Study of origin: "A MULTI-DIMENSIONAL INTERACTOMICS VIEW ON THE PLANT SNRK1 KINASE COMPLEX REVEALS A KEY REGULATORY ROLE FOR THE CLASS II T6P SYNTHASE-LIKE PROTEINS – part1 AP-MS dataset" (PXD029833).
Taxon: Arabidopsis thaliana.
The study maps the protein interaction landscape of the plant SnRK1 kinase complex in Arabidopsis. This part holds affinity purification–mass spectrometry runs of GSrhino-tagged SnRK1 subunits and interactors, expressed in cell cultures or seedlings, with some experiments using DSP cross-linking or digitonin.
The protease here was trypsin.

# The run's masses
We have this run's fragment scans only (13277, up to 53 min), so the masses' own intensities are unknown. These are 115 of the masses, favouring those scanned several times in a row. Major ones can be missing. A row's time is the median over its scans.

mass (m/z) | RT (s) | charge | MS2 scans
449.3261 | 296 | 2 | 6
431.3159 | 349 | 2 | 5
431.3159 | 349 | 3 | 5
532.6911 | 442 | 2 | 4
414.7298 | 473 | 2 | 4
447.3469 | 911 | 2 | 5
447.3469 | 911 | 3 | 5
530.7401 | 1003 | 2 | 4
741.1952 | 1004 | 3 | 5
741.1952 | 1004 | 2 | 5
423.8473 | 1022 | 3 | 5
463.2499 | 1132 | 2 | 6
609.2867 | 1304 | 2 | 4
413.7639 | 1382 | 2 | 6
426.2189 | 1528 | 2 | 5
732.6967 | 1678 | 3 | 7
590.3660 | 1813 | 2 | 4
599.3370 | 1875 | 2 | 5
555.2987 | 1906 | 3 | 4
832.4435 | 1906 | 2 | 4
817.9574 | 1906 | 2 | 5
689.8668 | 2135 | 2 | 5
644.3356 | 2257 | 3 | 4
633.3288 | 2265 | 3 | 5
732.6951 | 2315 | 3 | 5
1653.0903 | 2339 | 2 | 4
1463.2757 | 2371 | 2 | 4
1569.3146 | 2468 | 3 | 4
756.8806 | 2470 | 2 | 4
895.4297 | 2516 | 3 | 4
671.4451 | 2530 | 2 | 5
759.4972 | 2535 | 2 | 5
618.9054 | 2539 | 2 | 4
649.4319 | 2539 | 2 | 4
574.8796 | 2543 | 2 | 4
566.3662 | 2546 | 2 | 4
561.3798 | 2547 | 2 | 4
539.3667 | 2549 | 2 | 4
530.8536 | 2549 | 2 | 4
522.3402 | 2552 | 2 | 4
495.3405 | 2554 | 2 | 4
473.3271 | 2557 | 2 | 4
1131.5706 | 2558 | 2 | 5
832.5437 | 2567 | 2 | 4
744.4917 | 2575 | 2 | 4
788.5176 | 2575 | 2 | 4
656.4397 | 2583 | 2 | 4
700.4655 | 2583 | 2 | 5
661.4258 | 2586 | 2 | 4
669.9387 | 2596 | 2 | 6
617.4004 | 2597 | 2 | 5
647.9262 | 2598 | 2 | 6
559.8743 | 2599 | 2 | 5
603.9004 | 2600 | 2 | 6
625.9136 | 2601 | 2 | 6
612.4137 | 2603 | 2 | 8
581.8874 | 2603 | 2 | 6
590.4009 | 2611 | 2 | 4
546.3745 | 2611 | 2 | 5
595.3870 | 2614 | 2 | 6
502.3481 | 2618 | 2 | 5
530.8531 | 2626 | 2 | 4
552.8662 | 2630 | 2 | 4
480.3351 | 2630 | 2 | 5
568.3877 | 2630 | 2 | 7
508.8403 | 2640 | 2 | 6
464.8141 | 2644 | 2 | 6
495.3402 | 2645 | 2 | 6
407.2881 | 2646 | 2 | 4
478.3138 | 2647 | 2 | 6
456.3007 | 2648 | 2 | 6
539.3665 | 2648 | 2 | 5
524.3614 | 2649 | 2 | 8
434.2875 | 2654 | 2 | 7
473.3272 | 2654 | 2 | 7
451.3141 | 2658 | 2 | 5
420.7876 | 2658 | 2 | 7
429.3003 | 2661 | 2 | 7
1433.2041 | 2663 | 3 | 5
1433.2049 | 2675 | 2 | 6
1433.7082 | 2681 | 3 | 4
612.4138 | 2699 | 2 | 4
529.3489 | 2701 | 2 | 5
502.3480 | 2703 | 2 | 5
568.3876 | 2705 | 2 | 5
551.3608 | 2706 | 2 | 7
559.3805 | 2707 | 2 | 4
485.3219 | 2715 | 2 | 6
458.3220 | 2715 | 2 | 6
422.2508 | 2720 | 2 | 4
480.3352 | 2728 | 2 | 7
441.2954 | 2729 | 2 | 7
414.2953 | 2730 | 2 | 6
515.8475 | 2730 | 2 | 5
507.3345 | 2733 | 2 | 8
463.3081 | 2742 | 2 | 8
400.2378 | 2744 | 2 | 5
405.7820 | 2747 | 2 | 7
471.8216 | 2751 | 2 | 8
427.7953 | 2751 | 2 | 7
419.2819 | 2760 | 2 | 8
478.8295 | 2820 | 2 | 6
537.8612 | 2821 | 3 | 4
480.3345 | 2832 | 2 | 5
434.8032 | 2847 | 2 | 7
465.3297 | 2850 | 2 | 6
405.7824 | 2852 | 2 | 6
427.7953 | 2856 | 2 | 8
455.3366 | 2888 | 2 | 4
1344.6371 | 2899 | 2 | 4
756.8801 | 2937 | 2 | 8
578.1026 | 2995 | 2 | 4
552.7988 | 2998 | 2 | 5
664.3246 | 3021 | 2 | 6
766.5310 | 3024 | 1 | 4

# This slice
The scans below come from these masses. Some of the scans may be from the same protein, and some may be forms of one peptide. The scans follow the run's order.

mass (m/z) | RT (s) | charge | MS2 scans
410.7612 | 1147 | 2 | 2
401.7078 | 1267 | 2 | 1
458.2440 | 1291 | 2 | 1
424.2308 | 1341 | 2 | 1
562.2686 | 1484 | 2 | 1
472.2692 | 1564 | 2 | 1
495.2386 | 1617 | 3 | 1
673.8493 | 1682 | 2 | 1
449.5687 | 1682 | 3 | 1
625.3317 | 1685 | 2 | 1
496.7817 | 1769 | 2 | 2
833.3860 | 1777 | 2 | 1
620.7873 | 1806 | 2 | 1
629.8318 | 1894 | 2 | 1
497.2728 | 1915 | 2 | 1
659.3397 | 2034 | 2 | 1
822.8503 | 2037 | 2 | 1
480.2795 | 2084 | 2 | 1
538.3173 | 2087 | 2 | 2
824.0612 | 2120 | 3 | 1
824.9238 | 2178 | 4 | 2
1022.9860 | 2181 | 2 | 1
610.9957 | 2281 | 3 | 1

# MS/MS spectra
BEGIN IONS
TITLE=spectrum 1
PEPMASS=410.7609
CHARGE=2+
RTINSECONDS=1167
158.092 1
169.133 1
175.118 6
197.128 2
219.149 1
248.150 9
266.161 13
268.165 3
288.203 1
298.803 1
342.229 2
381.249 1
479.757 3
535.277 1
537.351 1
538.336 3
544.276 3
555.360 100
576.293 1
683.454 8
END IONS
Best hit: HKPVAIR (confident)
Source protein: hypothetical protein (AT9943_LOCUS5020, A0A7G2E4G7)
Fragment annotation: y1-NH3 at 158.092; int PV-CO at 169.133; y1 at 175.118; int PV at 197.128; b2-H2O at 248.150; b2 at 266.161; int PVA at 268.165; y2 at 288.203; y6²⁺ at 342.229; int PVAI at 381.249; y5-NH3 at 538.336; y5 at 555.360; y6 at 683.454

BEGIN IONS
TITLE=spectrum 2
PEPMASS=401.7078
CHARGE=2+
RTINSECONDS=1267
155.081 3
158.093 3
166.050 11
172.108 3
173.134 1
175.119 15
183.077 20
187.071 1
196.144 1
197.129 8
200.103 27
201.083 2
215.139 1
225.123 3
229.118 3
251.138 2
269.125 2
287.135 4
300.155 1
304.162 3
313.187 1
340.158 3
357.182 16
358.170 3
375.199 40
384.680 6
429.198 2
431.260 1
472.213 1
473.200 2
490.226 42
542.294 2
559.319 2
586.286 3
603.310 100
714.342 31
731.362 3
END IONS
Best hit: AQLDAER (confident)
Source protein: Uncharacterized protein (AN1_LOCUS16360, A0A654FJB8)
Fragment annotation: y1-NH3 at 158.093; a2 at 172.108; y1 at 175.119; b2-NH3 at 183.077; int DA at 187.071; b2 at 200.103; int LD at 229.118; y2-NH3 at 287.135; int LDA at 300.155; y2 at 304.162; b3 at 313.187; y3-NH3 at 358.170; y3 at 375.199; int LDAE at 429.198; y4-H2O at 472.213; y4-NH3 at 473.200; y4 at 490.226; y5-NH3 at 586.286; y5 at 603.310; y6-NH3 at 714.342; y6 at 731.362

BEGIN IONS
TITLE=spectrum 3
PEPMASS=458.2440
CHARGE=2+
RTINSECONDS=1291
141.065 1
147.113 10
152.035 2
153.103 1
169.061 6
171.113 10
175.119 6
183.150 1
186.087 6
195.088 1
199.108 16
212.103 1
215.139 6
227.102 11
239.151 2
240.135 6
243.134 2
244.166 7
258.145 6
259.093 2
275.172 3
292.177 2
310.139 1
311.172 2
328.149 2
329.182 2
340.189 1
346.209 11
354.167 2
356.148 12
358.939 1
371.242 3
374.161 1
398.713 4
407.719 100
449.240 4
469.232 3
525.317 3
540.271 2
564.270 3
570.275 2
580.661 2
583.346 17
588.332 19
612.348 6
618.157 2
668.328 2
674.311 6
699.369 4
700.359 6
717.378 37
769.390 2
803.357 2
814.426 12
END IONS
Best hit: TPEEIAQK (confident)
Source protein: hypothetical protein (AT9943_LOCUS5020, A0A7G2E4G7)
Fragment annotation: y1 at 147.113; a2 at 171.113; b2 at 199.108; int EI-CO at 215.139; int PE at 227.102; int EI at 243.134; y2-NH3 at 258.145; int EE at 259.093; y2 at 275.172; b3-H2O at 310.139; b3 at 328.149; y3-NH3 at 329.182; y3 at 346.209; int PEE at 356.148; y7-H2O²⁺ at 398.713; y7²⁺ at 407.719; p-H2O²⁺ at 449.240; int PEEI at 469.232; int PEEIA at 540.271; b5 at 570.275; y5 at 588.332; int PEEIAQ at 668.328; y6-H2O at 699.369; y6-NH3 at 700.359; y6 at 717.378; y7 at 814.426

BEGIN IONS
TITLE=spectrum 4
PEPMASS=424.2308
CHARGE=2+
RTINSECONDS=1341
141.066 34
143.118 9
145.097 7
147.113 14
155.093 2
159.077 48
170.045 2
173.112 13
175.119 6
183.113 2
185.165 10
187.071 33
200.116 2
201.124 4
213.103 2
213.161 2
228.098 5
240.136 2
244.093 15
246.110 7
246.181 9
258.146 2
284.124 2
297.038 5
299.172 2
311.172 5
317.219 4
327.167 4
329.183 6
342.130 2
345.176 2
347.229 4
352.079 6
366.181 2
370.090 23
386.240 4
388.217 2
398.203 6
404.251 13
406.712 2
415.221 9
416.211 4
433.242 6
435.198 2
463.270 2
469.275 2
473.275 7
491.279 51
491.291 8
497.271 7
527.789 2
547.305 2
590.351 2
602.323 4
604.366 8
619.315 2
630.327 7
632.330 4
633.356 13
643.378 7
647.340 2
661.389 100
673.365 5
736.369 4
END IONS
Best hit: GEGLSGTVK (confident)
Source protein: hypothetical protein (AT9943_LOCUS5020, A0A7G2E4G7)
Fragment annotation: y1 at 147.113; a2 at 159.077; int LS-H2O at 183.113; b2 at 187.071; int LS at 201.124; int SGT-H2O at 228.098; int GLS-H2O at 240.136; b3 at 244.093; int SGT at 246.110; y2 at 246.181; int GLS at 258.146; int SGTV at 345.176; y3 at 347.229; y4-H2O at 386.240; y4 at 404.251; p-H2O²⁺ at 415.221; y5-H2O at 473.275; y5 at 491.279; y6 at 604.366; y7-H2O at 643.378; y7 at 661.389

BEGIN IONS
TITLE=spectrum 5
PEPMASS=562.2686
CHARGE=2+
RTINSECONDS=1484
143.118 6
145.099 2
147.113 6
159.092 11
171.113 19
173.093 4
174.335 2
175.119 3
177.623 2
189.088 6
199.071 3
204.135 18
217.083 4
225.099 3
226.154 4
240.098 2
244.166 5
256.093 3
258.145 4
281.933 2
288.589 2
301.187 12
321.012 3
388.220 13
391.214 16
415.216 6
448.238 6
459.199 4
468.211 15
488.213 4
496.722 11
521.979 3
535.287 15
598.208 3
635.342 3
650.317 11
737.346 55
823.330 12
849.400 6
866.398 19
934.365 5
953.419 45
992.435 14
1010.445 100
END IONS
Best hit: LGSESDFSGPK (confident)
Source protein: Probable alpha,alpha-trehalose-phosphate synthase [UDP-forming] 7 (TPS7, Q9LMI0)
Fragment annotation: a2 at 143.118; y1 at 147.113; b2 at 171.113; int SE-CO at 189.088; int SE-H2O at 199.071; int SE at 217.083; y2-H2O at 226.154; y2 at 244.166; b3 at 258.145; y3 at 301.187; y4 at 388.220; y9-H2O²⁺ at 468.211; y10-H2O²⁺ at 496.722; y5 at 535.287; y6 at 650.317; y7 at 737.346; y8 at 866.398; y9 at 953.419; y10-H2O at 992.435; y10 at 1010.445

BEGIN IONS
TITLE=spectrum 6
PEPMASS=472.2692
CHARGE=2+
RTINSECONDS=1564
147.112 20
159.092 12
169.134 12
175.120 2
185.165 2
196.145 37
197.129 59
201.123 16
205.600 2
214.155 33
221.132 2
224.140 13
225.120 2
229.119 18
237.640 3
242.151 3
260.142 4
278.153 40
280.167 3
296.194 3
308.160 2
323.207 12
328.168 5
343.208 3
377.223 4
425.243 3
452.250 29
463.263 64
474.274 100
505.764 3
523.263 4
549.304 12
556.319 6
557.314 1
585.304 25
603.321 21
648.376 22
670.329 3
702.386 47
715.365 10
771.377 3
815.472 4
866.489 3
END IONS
Best hit: QIVEPVMK (confident)
Source protein: Probable alpha,alpha-trehalose-phosphate synthase [UDP-forming] 7 (TPS7, Q9LMI0)
Fragment annotation: y1 at 147.112; int PV-CO at 169.134; int PV at 197.129; int VE-CO at 201.123; a2 at 214.155; b2-H2O at 224.140; b2-NH3 at 225.120; int VE at 229.119; y4²⁺ at 237.640; b2 at 242.151; y2-H2O at 260.142; y2 at 278.153; b3-H2O at 323.207; int PVM at 328.168; y3 at 377.223; int VEPV at 425.243; b4-H2O at 452.250; p-H2O²⁺ at 463.263; y4 at 474.274; b5-H2O at 549.304; y5-H2O at 585.304; y5 at 603.321; b6-H2O at 648.376; y6 at 702.386; y7 at 815.472

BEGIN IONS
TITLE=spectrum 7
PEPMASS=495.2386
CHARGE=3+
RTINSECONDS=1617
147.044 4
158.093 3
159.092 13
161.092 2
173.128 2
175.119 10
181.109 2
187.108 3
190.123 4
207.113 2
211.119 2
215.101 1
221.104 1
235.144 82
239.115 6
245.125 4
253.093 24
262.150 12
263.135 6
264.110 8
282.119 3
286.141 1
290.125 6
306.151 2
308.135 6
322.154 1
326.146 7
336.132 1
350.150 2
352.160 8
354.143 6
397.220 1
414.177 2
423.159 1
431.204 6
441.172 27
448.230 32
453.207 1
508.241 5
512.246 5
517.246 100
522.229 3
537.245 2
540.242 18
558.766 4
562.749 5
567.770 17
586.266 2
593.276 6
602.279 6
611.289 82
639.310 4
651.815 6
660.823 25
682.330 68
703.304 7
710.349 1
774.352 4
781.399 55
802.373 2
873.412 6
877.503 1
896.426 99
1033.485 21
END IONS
Best hit: YVSTHDVAYWSR (confident)
Source protein: Probable alpha,alpha-trehalose-phosphate synthase [UDP-forming] 7 (TPS7, Q9LMI0)
Fragment annotation: y1-NH3 at 158.093; imm W at 159.092; y1 at 175.119; int VS at 187.108; int TH-CO at 211.119; int DV at 215.101; int TH-H2O at 221.104; a2 at 235.144; int TH at 239.115; int HD at 253.093; y2 at 262.150; int DVA at 286.141; y4²⁺ at 306.151; int STH-H2O at 308.135; int YW-CO at 322.154; int STH at 326.146; int THD-H2O at 336.132; int YW at 350.150; int HDV at 352.160; int THD at 354.143; y3-NH3 at 431.204; int STHD at 441.172; y3 at 448.230; int THDV at 453.207; y8-H2O²⁺ at 508.241; y8²⁺ at 517.246; y9-H2O²⁺ at 558.766; y9²⁺ at 567.770; y10-H2O²⁺ at 602.279; y4 at 611.289; y11-H2O²⁺ at 651.815; y11²⁺ at 660.823; y5 at 682.330; b6 at 703.304; y6 at 781.399; b7 at 802.373; b8 at 873.412; y7 at 896.426; y8 at 1033.485

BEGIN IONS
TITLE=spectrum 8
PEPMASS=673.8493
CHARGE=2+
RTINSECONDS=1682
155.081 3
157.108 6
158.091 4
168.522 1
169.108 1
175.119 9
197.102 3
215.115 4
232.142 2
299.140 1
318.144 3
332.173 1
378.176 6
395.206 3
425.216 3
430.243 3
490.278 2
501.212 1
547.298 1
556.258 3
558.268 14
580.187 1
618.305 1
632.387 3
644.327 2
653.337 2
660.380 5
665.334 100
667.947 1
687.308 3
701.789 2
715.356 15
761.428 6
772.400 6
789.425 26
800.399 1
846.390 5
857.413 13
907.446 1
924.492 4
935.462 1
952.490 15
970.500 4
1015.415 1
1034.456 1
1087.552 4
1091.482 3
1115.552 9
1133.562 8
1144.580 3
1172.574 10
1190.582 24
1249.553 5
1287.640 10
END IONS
Best hit: RGYIGLEYYGR (confident)
Source protein: Probable alpha,alpha-trehalose-phosphate synthase [UDP-forming] 7 (TPS7, Q9LMI0) (or a close relative)
Fragment annotation: y1-H2O at 157.108; y1-NH3 at 158.091; y1 at 175.119; b2-NH3 at 197.102; y2-NH3 at 215.115; y2 at 232.142; y3-NH3 at 378.176; y3 at 395.206; b4 at 490.278; b5 at 547.298; y4 at 558.268; a6 at 632.387; b6 at 660.380; p-NH3²⁺ at 665.334; y5 at 687.308; a7 at 761.428; b7-NH3 at 772.400; b7 at 789.425; y6 at 800.399; y7 at 857.413; a8 at 924.492; b8-NH3 at 935.462; b8 at 952.490; y8 at 970.500; a9 at 1087.552; b9 at 1115.552; y9 at 1133.562; a10 at 1144.580; b10 at 1172.574; y10 at 1190.582

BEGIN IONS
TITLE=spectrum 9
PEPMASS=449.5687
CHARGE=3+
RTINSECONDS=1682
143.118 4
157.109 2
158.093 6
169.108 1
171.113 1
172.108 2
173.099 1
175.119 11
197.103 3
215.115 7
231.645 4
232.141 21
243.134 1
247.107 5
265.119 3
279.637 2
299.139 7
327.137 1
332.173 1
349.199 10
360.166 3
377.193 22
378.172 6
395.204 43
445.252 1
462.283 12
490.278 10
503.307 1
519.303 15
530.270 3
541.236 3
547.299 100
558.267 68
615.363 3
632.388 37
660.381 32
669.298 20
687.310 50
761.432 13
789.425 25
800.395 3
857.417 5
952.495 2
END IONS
The same neutral mass as scan 8, in a different charge state and at about the same time. Recurring here: scan 8's b8, y1, y2, y3, y4, y5, y6 and y7.
Best hit: RGYIGLEYYGR (confident)
Source protein: Probable alpha,alpha-trehalose-phosphate synthase [UDP-forming] 7 (TPS7, Q9LMI0) (or a close relative)
Fragment annotation: int IG-CO at 143.118; y1-H2O at 157.109; y1-NH3 at 158.093; int IG at 171.113; y1 at 175.119; b2-NH3 at 197.103; y2-NH3 at 215.115; y2 at 232.141; int LE at 243.134; y4²⁺ at 279.637; int YY-CO at 299.139; int YY at 327.137; a3 at 349.199; b3-NH3 at 360.166; b3 at 377.193; y3 at 395.204; a4 at 462.283; b4 at 490.278; a5 at 519.303; b5-NH3 at 530.270; y4-NH3 at 541.236; b5 at 547.299; y4 at 558.267; a6 at 632.388; b6 at 660.381; y5-H2O at 669.298; y5 at 687.310; a7 at 761.432; b7 at 789.425; y6 at 800.395; y7 at 857.417; b8 at 952.495

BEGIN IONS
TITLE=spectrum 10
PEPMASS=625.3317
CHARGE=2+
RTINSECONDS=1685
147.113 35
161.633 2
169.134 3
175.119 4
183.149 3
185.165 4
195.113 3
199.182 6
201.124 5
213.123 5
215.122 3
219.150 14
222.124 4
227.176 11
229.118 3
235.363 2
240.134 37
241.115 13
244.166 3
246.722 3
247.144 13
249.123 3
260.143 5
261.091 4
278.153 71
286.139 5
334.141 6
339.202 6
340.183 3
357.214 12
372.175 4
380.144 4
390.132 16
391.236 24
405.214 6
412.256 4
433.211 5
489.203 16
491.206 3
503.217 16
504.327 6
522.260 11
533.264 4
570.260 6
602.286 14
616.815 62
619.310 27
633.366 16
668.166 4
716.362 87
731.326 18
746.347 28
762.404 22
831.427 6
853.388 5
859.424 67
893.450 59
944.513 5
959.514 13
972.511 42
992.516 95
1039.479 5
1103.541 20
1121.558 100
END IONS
Best hit: KEVMEEIIMK (confident)
Source protein: hypothetical protein (AT9943_LOCUS5020, A0A7G2E4G7)
Fragment annotation: y1 at 147.113; int II-CO at 199.182; int EV-CO at 201.124; int II at 227.176; int EV at 229.118; b2-H2O at 240.134; b2-NH3 at 241.115; y2-H2O at 260.143; int ME at 261.091; y2 at 278.153; b3-H2O at 339.202; b3-NH3 at 340.183; b3 at 357.214; int EEI at 372.175; int MEE at 390.132; y3 at 391.236; int EVME at 489.203; int MEEI at 503.217; y4 at 504.327; p-NH3²⁺ at 616.815; y5 at 633.366; b6 at 746.347; y6 at 762.404; a7 at 831.427; b7 at 859.424; y7 at 893.450; a8 at 944.513; b8 at 972.511; y8 at 992.516; b9 at 1103.541; y9 at 1121.558

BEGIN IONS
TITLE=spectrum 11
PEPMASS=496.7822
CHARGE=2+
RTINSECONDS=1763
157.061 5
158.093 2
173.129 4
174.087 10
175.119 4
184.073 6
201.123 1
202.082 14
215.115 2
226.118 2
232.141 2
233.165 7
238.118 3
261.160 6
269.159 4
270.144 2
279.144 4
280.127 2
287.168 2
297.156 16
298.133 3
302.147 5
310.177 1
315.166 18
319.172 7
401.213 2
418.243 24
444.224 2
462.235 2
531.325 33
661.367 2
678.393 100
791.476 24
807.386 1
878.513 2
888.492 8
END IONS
Best hit: NSIFIVSGR (confident)
Source protein: Probable alpha,alpha-trehalose-phosphate synthase [UDP-forming] 7 (TPS7, Q9LMI0)
Fragment annotation: y1-NH3 at 158.093; int SI-CO at 173.129; a2 at 174.087; y1 at 175.119; b2-H2O at 184.073; int SI at 201.123; b2 at 202.082; y2-NH3 at 215.115; y2 at 232.141; int IF-CO at 233.165; int IF at 261.160; a3 at 287.168; b3-H2O at 297.156; y3-NH3 at 302.147; b3 at 315.166; y3 at 319.172; y4-NH3 at 401.213; y4 at 418.243; b4-H2O at 444.224; b4 at 462.235; y5 at 531.325; y6-NH3 at 661.367; y6 at 678.393; y7 at 791.476; y8 at 878.513

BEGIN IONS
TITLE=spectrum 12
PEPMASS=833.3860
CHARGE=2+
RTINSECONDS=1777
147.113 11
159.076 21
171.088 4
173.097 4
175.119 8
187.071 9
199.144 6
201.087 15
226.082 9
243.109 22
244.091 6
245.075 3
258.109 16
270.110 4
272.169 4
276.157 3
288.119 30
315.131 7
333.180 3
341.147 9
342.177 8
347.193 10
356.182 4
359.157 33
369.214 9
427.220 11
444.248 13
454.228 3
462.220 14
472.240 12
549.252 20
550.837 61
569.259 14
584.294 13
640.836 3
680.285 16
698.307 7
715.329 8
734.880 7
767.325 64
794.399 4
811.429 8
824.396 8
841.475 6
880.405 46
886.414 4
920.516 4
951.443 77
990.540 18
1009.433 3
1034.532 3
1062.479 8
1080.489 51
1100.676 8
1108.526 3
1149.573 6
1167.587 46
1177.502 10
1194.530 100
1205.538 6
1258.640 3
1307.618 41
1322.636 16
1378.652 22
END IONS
Best hit: TGEALNEALSMSDAEK (confident)
Source protein: Probable alpha,alpha-trehalose-phosphate synthase [UDP-forming] 7 (TPS7, Q9LMI0)
Fragment annotation: y1 at 147.113; b2 at 159.076; int GE at 187.071; int EA at 201.087; int NE-H2O at 226.082; int NE at 244.091; int GEA at 258.109; b3-H2O at 270.110; y2 at 276.157; b3 at 288.119; int NEA at 315.131; b4-H2O at 341.147; y3 at 347.193; b4 at 359.157; a5 at 444.248; b5-H2O at 454.228; y4 at 462.220; b5 at 472.240; y5 at 549.252; b6-NH3 at 569.259; b7-NH3 at 698.307; b7 at 715.329; y7 at 767.325; y8 at 880.405; y9 at 951.443; y10-H2O at 1062.479; y10 at 1080.489; y11-NH3 at 1177.502; y11 at 1194.530; y12 at 1307.618; y13 at 1378.652

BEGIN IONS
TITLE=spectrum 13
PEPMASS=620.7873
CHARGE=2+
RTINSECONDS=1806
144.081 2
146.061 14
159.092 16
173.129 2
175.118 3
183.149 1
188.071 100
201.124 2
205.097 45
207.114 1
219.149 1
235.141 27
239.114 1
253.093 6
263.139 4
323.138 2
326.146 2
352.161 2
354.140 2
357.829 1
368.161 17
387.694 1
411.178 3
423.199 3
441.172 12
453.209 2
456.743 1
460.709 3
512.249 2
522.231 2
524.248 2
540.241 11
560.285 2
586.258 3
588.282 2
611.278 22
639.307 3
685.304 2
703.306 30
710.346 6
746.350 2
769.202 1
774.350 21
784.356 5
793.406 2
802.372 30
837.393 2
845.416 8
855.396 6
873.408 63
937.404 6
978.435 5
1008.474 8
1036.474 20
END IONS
Against scan 7, the neutral mass is about 243.13 Da lighter. Recurring here: that scan's b6, b7 and b8. Shifted by that mass: that scan's y3 to 205.097 (y1 here), y4 to 368.161 (y2 here).
Best hit: YVSTHDVAYW (confident)
Source protein: Probable alpha,alpha-trehalose-phosphate synthase [UDP-forming] 7 (TPS7, Q9LMI0) (or a close relative)
Fragment annotation: imm W at 159.092; y1 at 205.097; a2 at 235.141; int TH at 239.114; int HD at 253.093; b2 at 263.139; int STH at 326.146; b6²⁺ at 352.161; int THD at 354.140; y2 at 368.161; int HDVA at 423.199; int STHD at 441.172; int THDV at 453.209; a5 at 560.285; b5 at 588.282; b6-H2O at 685.304; b6 at 703.306; b7-H2O at 784.356; b7 at 802.372; a8 at 845.416; b8-H2O at 855.396; b8 at 873.408; y8 at 978.435; a9 at 1008.474; b9 at 1036.474

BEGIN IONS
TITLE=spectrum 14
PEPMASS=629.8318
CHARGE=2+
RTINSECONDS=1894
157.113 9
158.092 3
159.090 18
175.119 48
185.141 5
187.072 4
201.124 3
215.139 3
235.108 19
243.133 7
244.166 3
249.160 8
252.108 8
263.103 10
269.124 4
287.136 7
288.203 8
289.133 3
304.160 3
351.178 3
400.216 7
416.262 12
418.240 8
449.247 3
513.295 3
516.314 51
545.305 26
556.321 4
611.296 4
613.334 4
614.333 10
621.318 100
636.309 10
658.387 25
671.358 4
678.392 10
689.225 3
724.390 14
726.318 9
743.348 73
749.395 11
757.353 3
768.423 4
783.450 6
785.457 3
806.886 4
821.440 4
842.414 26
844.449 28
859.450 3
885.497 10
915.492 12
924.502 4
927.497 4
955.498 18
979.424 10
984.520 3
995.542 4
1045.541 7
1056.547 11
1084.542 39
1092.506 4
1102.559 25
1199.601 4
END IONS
Best hit: RGWIDDVLER (confident)
Source protein: hypothetical protein (AT9943_LOCUS5020, A0A7G2E4G7)
Fragment annotation: y1-NH3 at 158.092; imm W at 159.090; y1 at 175.119; int LE-CO at 215.139; int LE at 243.133; y2-NH3 at 287.136; y2 at 304.160; b3 at 400.216; b4 at 513.295; y4 at 516.314; b5-NH3 at 611.296; y5-H2O at 613.334; p-NH3²⁺ at 621.318; b6-NH3 at 726.318; b6 at 743.348; b7 at 842.414; y7 at 859.450; b8 at 955.498; y8 at 1045.541; a9 at 1056.547; b9 at 1084.542; y9 at 1102.559

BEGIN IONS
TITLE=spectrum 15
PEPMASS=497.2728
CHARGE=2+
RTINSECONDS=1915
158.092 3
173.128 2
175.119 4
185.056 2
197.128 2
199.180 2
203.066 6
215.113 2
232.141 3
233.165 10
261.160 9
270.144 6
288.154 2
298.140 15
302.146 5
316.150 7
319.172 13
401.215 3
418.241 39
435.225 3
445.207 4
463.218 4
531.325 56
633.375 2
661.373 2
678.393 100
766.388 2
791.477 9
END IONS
Against scan 11, the neutral mass is about 0.98 Da heavier. Shared peaks include scan 11's y1, y2, y3, y4, y5, y6 and y7. Moved by the same mass: scan 11's b2 to 203.066, b3 to 316.150, b4 to 463.218.
Best hit: N[Deamidated]SIFIVSGR (confident)
Source protein: Probable alpha,alpha-trehalose-phosphate synthase [UDP-forming] 7 (TPS7, Q9LMI0)
Fragment annotation: y1-NH3 at 158.092; y1 at 175.119; b2-H2O at 185.056; b2 at 203.066; y2-NH3 at 215.113; y2 at 232.141; int IF-CO at 233.165; int IF at 261.160; a3 at 288.154; b3-H2O at 298.140; y3-NH3 at 302.146; b3 at 316.150; y3 at 319.172; y4-NH3 at 401.215; y4 at 418.241; a4 at 435.225; b4-H2O at 445.207; b4 at 463.218; y5 at 531.325; y6-NH3 at 661.373; y6 at 678.393; y7 at 791.477

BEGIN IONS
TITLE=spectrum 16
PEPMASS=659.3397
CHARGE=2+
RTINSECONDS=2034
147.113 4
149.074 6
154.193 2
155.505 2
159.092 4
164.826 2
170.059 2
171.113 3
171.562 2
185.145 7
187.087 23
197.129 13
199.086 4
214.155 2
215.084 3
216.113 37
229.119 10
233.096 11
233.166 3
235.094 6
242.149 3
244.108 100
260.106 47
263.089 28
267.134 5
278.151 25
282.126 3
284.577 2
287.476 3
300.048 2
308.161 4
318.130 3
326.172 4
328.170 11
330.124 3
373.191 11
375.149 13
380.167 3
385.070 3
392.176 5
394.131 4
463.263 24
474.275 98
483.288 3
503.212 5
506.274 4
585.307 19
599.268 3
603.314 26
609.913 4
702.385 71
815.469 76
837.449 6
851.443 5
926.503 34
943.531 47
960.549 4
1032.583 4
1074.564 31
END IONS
Relative to scan 6, the neutral mass is about 374.14 Da heavier. Shared peaks include that scan's y1, y2, y4, y5, y6 and y7.
Best hit: GWMQIVEPVMK (confident)
Source protein: Probable alpha,alpha-trehalose-phosphate synthase [UDP-forming] 7 (TPS7, Q9LMI0)
Fragment annotation: y1 at 147.113; imm W at 159.092; int PV at 197.129; int QI-CO at 214.155; a2 at 216.113; int VE at 229.119; int QI at 242.149; b2 at 244.108; int MQ at 260.106; y2 at 278.151; int VEP-H2O at 308.161; int VEP at 326.172; int PVM at 328.170; int MQI at 373.191; b3 at 375.149; y8-H2O²⁺ at 463.263; y4 at 474.275; b4 at 503.212; y5-H2O at 585.307; b5-NH3 at 599.268; y5 at 603.314; y6 at 702.385; y7 at 815.469; y8-NH3 at 926.503; y8 at 943.531; y9 at 1074.564

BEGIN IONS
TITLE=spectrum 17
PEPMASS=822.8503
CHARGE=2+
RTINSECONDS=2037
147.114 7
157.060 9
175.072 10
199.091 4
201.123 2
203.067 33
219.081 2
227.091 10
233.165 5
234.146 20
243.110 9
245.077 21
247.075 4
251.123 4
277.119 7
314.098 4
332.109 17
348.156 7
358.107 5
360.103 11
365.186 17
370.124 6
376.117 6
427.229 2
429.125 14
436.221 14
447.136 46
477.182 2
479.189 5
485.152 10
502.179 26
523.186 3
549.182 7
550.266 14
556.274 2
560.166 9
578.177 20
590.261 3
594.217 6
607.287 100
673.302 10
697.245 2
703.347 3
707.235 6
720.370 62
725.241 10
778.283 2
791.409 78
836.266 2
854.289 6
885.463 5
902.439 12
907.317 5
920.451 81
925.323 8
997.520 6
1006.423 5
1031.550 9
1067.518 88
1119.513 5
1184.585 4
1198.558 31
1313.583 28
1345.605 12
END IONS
Best hit: SDEDMFEAIGNAMSK (confident)
Source protein: Probable alpha,alpha-trehalose-phosphate synthase [UDP-forming] 7 (TPS7, Q9LMI0)
Fragment annotation: y1 at 147.114; a2 at 175.072; b2 at 203.067; int MS at 219.081; y2 at 234.146; int GNA at 243.110; int DE at 245.077; int DM at 247.075; int FE at 277.119; b3-H2O at 314.098; b3 at 332.109; y3-NH3 at 348.156; int EDM-H2O at 358.107; int DED at 360.103; y3 at 365.186; int EDM at 376.117; b4-H2O at 429.125; y4 at 436.221; b4 at 447.136; int EDMF at 523.186; y5 at 550.266; b5-H2O at 560.166; b5 at 578.177; y6-NH3 at 590.261; y6 at 607.287; a6 at 697.245; y7-NH3 at 703.347; b6-H2O at 707.235; y7 at 720.370; b6 at 725.241; y8 at 791.409; b7 at 854.289; y9-H2O at 902.439; b8-H2O at 907.317; y9 at 920.451; b8 at 925.323; y10 at 1067.518; y11 at 1198.558; y12 at 1313.583

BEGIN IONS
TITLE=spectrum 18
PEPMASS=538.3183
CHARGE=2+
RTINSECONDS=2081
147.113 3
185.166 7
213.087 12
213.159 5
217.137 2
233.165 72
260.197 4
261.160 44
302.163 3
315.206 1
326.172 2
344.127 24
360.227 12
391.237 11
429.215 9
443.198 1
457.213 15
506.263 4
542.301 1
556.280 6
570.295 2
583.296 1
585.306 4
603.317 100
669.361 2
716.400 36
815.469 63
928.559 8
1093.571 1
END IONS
Best hit: FLVIPDMLK (confident)
Source protein: Small nuclear ribonucleoprotein SmD3a (SMD3A, Q9S7E6)
Fragment annotation: y1 at 147.113; int LV-CO at 185.166; int PD at 213.087; int LV at 213.159; a2 at 233.165; y2 at 260.197; b2 at 261.160; y5²⁺ at 302.163; int IPD at 326.172; int PDM at 344.127; b3 at 360.227; y3 at 391.237; int IPDM at 457.213; y4 at 506.263; y5-H2O at 585.306; y5 at 603.317; y6 at 716.400; y7 at 815.469; y8 at 928.559

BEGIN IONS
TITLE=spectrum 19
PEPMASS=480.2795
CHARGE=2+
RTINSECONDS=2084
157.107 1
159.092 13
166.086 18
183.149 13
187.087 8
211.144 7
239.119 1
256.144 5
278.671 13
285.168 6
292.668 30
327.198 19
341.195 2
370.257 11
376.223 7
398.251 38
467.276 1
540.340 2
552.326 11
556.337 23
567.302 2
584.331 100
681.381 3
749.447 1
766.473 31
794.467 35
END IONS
Best hit: RQIWPLF (fairly confident)
Source protein: Probable alpha,alpha-trehalose-phosphate synthase [UDP-forming] 7 (TPS7, Q9LMI0)
Fragment annotation: imm W at 159.092; y1 at 166.086; int PL-CO at 183.149; int PL at 211.144; b2 at 285.168; b4²⁺ at 292.668; b5²⁺ at 341.195; a3 at 370.257; y3 at 376.223; b3 at 398.251; a4 at 556.337; b4-NH3 at 567.302; b4 at 584.331; b5 at 681.381; a6 at 766.473; b6 at 794.467

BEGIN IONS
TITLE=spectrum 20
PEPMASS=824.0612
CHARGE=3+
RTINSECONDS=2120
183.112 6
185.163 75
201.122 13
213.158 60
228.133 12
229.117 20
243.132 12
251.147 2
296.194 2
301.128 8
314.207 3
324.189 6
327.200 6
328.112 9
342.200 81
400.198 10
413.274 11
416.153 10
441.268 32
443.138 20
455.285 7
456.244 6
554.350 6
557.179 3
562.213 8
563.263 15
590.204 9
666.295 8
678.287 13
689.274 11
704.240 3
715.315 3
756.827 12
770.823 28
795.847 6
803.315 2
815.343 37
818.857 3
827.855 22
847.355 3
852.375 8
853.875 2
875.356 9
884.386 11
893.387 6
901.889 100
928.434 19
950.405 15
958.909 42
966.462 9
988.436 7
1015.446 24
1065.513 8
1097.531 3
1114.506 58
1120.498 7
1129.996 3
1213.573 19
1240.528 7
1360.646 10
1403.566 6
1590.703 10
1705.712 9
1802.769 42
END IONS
Best hit: VIEVINPDDDFVWIHDYHLM (confident)
Source protein: Probable alpha,alpha-trehalose-phosphate synthase [UDP-forming] 7 (TPS7, Q9LMI0)
Fragment annotation: a2 at 185.163; int EV-CO at 201.122; b2 at 213.158; int IN at 228.133; int EV at 229.117; int IE at 243.132; int IH at 251.147; int YH at 301.128; a3 at 314.207; b3-H2O at 324.189; int VIN at 327.200; int PDD at 328.112; b3 at 342.200; y3 at 400.198; a4 at 413.274; int HDY at 416.153; b4 at 441.268; int PDDD at 443.138; int IEVI at 455.285; int EVIN at 456.244; b5 at 554.350; y4 at 563.263; int PDDDF at 590.204; y5 at 678.287; int PDDDFV at 689.274; y12²⁺ at 795.847; y6 at 815.343; y14²⁺ at 901.889; y7 at 928.434; y15-NH3²⁺ at 950.405; y15²⁺ at 958.909; y16²⁺ at 1015.446; y8 at 1114.506; y18-H2O²⁺ at 1120.498; y9 at 1213.573; y10 at 1360.646; y12 at 1590.703; y13 at 1705.712; y14 at 1802.769

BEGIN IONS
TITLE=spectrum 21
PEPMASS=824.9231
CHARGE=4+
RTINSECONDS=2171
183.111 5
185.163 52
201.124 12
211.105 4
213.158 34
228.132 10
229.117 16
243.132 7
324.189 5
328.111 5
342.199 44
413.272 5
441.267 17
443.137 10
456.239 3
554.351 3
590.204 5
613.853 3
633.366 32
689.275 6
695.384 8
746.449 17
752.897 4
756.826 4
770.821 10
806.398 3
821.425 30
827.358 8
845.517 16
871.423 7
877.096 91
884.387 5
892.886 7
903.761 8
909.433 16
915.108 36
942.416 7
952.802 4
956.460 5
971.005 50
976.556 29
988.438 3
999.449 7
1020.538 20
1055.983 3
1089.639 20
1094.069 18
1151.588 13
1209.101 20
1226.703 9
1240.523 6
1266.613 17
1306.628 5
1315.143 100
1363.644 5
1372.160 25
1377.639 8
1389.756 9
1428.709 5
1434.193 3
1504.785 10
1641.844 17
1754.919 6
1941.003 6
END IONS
Relative to scan 20, this peptide measures about 826.50 Da heavier. Recurring here: that scan's b2, b3, b4 and b5. Shifted by that mass: that scan's y3 to 1226.703 (y10 here), y4 to 1389.756 (y11 here), y5 to 1504.785 (y12 here), y6 to 1641.844 (y13 here), y7 to 1754.919 (y14 here).
Best hit: VIEVINPDDDFVWIHDYHLMVLPTFLR (confident)
Source protein: Probable alpha,alpha-trehalose-phosphate synthase [UDP-forming] 7 (TPS7, Q9LMI0)
Fragment annotation: a2 at 185.163; int EV-H2O at 211.105; b2 at 213.158; int IN at 228.132; int EV at 229.117; int IE at 243.132; b3-H2O at 324.189; int PDD at 328.111; b3 at 342.199; a4 at 413.272; b4 at 441.267; int PDDD at 443.137; int EVIN at 456.239; b5 at 554.351; int PDDDF at 590.204; y10²⁺ at 613.853; y5 at 633.366; int PDDDFV at 689.275; y11²⁺ at 695.384; y6 at 746.449; y12²⁺ at 752.897; y19³⁺ at 806.398; y13²⁺ at 821.425; y7 at 845.517; y21³⁺ at 877.096; y22³⁺ at 915.108; y23³⁺ at 952.802; y15²⁺ at 971.005; y8 at 976.556; y16²⁺ at 1020.538; y9 at 1089.639; y17²⁺ at 1094.069; y18²⁺ at 1151.588; y19²⁺ at 1209.101; y10 at 1226.703; y20²⁺ at 1266.613; y21-NH3²⁺ at 1306.628; y21²⁺ at 1315.143; y22-NH3²⁺ at 1363.644; y22²⁺ at 1372.160; y11 at 1389.756; y23²⁺ at 1428.709; y12 at 1504.785; y13 at 1641.844; y14 at 1754.919; y15 at 1941.003

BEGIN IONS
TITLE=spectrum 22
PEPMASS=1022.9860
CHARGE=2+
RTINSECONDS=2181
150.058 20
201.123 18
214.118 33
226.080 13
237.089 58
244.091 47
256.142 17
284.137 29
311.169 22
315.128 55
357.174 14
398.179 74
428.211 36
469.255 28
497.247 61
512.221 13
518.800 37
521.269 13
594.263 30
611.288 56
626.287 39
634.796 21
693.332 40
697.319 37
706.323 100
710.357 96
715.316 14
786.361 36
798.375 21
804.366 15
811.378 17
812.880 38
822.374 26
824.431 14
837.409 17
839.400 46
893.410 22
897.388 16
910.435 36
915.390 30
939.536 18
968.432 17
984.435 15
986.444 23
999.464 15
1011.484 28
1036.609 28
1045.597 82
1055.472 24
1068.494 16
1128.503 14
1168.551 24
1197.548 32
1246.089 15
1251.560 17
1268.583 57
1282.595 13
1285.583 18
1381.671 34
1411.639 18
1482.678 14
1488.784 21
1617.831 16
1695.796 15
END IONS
Best hit: VNPWNVEATGEALNEALSM (confident)
Source protein: Probable alpha,alpha-trehalose-phosphate synthase [UDP-forming] 7 (TPS7, Q9LMI0)
Fragment annotation: y1 at 150.058; b2 at 214.118; y2 at 237.089; b3 at 311.169; int NEA at 315.128; int LNE at 357.174; int NPW at 398.179; int EALN at 428.211; a4 at 469.255; b4 at 497.247; int NPWN at 512.221; b5-NH3 at 594.263; b5 at 611.288; int PWNVE at 626.287; b6-NH3 at 693.332; b6 at 710.357; b7-NH3 at 822.374; b7 at 839.400; b8-NH3 at 893.410; b8 at 910.435; b9 at 1011.484; b11 at 1197.548; b12-NH3 at 1251.560; b12 at 1268.583; b13 at 1381.671; b16 at 1695.796

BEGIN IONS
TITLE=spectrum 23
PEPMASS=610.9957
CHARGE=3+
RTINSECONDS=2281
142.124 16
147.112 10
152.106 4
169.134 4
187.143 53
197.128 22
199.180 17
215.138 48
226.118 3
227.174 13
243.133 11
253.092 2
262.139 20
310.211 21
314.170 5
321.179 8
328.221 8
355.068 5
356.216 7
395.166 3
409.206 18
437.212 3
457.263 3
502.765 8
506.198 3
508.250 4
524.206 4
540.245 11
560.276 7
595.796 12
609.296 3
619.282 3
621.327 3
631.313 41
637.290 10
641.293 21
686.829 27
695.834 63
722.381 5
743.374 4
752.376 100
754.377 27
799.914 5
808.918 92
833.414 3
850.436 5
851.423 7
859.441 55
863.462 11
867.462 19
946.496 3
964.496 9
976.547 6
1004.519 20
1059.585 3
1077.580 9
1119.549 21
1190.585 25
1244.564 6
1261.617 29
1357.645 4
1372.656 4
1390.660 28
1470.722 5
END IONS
Best hit: ITLLEAADHILTMFDK (confident)
Source protein: External alternative NAD(P)H-ubiquinone oxidoreductase B2, mitochondrial (NDB2, Q94BV7) (or a close relative)
Fragment annotation: y1 at 147.112; a2 at 187.143; b2-H2O at 197.128; int LL-CO at 199.180; b2 at 215.138; int LL at 227.174; int LE at 243.133; int DH at 253.092; y2 at 262.139; b3-H2O at 310.211; int LEA at 314.170; b3 at 328.221; int LLE at 356.216; int AADH at 395.166; y3 at 409.206; int ADHI at 437.212; int TLLE at 457.263; y8²⁺ at 502.765; y4 at 540.245; y9²⁺ at 560.276; y10²⁺ at 595.796; y11²⁺ at 631.313; y5 at 641.293; y12-H2O²⁺ at 686.829; y12²⁺ at 695.834; y13-H2O²⁺ at 743.374; y13²⁺ at 752.376; y6 at 754.377; y14-H2O²⁺ at 799.914; y14²⁺ at 808.918; y7-NH3 at 850.436; y15²⁺ at 859.441; y7 at 867.462; b9-H2O at 946.496; y8 at 1004.519; b10-H2O at 1059.585; b10 at 1077.580; y9 at 1119.549; y10 at 1190.585; y11 at 1261.617; y12-H2O at 1372.656; y12 at 1390.660

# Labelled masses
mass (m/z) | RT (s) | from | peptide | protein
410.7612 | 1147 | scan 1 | HKPVAIR | hypothetical protein (A0A7G2E4G7)
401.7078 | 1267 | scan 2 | AQLDAER | Uncharacterized protein (A0A654FJB8)
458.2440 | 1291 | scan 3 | TPEEIAQK | hypothetical protein (A0A7G2E4G7)
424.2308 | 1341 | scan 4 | GEGLSGTVK | hypothetical protein (A0A7G2E4G7)
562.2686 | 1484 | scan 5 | LGSESDFSGPK | TPS7
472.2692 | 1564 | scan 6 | QIVEPVMK | TPS7
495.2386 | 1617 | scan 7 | YVSTHDVAYWSR | TPS7
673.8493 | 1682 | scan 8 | RGYIGLEYYGR | TPS7 (or a close relative)
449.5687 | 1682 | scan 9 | RGYIGLEYYGR | TPS7 (or a close relative)
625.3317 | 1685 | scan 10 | KEVMEEIIMK | hypothetical protein (A0A7G2E4G7)
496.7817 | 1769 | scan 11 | NSIFIVSGR | TPS7
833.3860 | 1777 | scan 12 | TGEALNEALSMSDAEK | TPS7
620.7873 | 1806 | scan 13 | YVSTHDVAYW | TPS7 (or a close relative)
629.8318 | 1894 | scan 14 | RGWIDDVLER | hypothetical protein (A0A7G2E4G7)
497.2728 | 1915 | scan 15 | N[Deamidated]SIFIVSGR | TPS7
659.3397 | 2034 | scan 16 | GWMQIVEPVMK | TPS7
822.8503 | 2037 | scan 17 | SDEDMFEAIGNAMSK | TPS7
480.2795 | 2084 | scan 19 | RQIWPLF | TPS7
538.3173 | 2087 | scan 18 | FLVIPDMLK | SMD3A
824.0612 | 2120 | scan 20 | VIEVINPDDDFVWIHDYHLM | TPS7
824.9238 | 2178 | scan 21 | VIEVINPDDDFVWIHDYHLMVLPTFLR | TPS7
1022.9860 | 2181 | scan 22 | VNPWNVEATGEALNEALSM | TPS7
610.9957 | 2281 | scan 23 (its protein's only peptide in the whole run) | ITLLEAADHILTMFDK | NDB2 (or a close relative) (rests on one peptide)

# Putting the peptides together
- Scans 1, 3, 4, 10 and 14: 5 peptides of hypothetical protein (AT9943_LOCUS5020, A0A7G2E4G7). These scans cover residues 193-202, 275-282, 341-350, 439-447 and 800-806 of its 906 residues.
- Scans 5, 6, 7, 8, 9, 11, 12, 13, 15, 16, 17, 19, 20, 21 and 22: 13 peptides of Probable alpha,alpha-trehalose-phosphate synthase [UDP-forming] 7 (TPS7, Q9LMI0). These scans cover residues 150-156, 189-215, 283-293, 456-466, 488-511, 521-532, 623-631, 674-684 and 781-795 of its 851 residues. 2 of the peptides could also come from a close relative.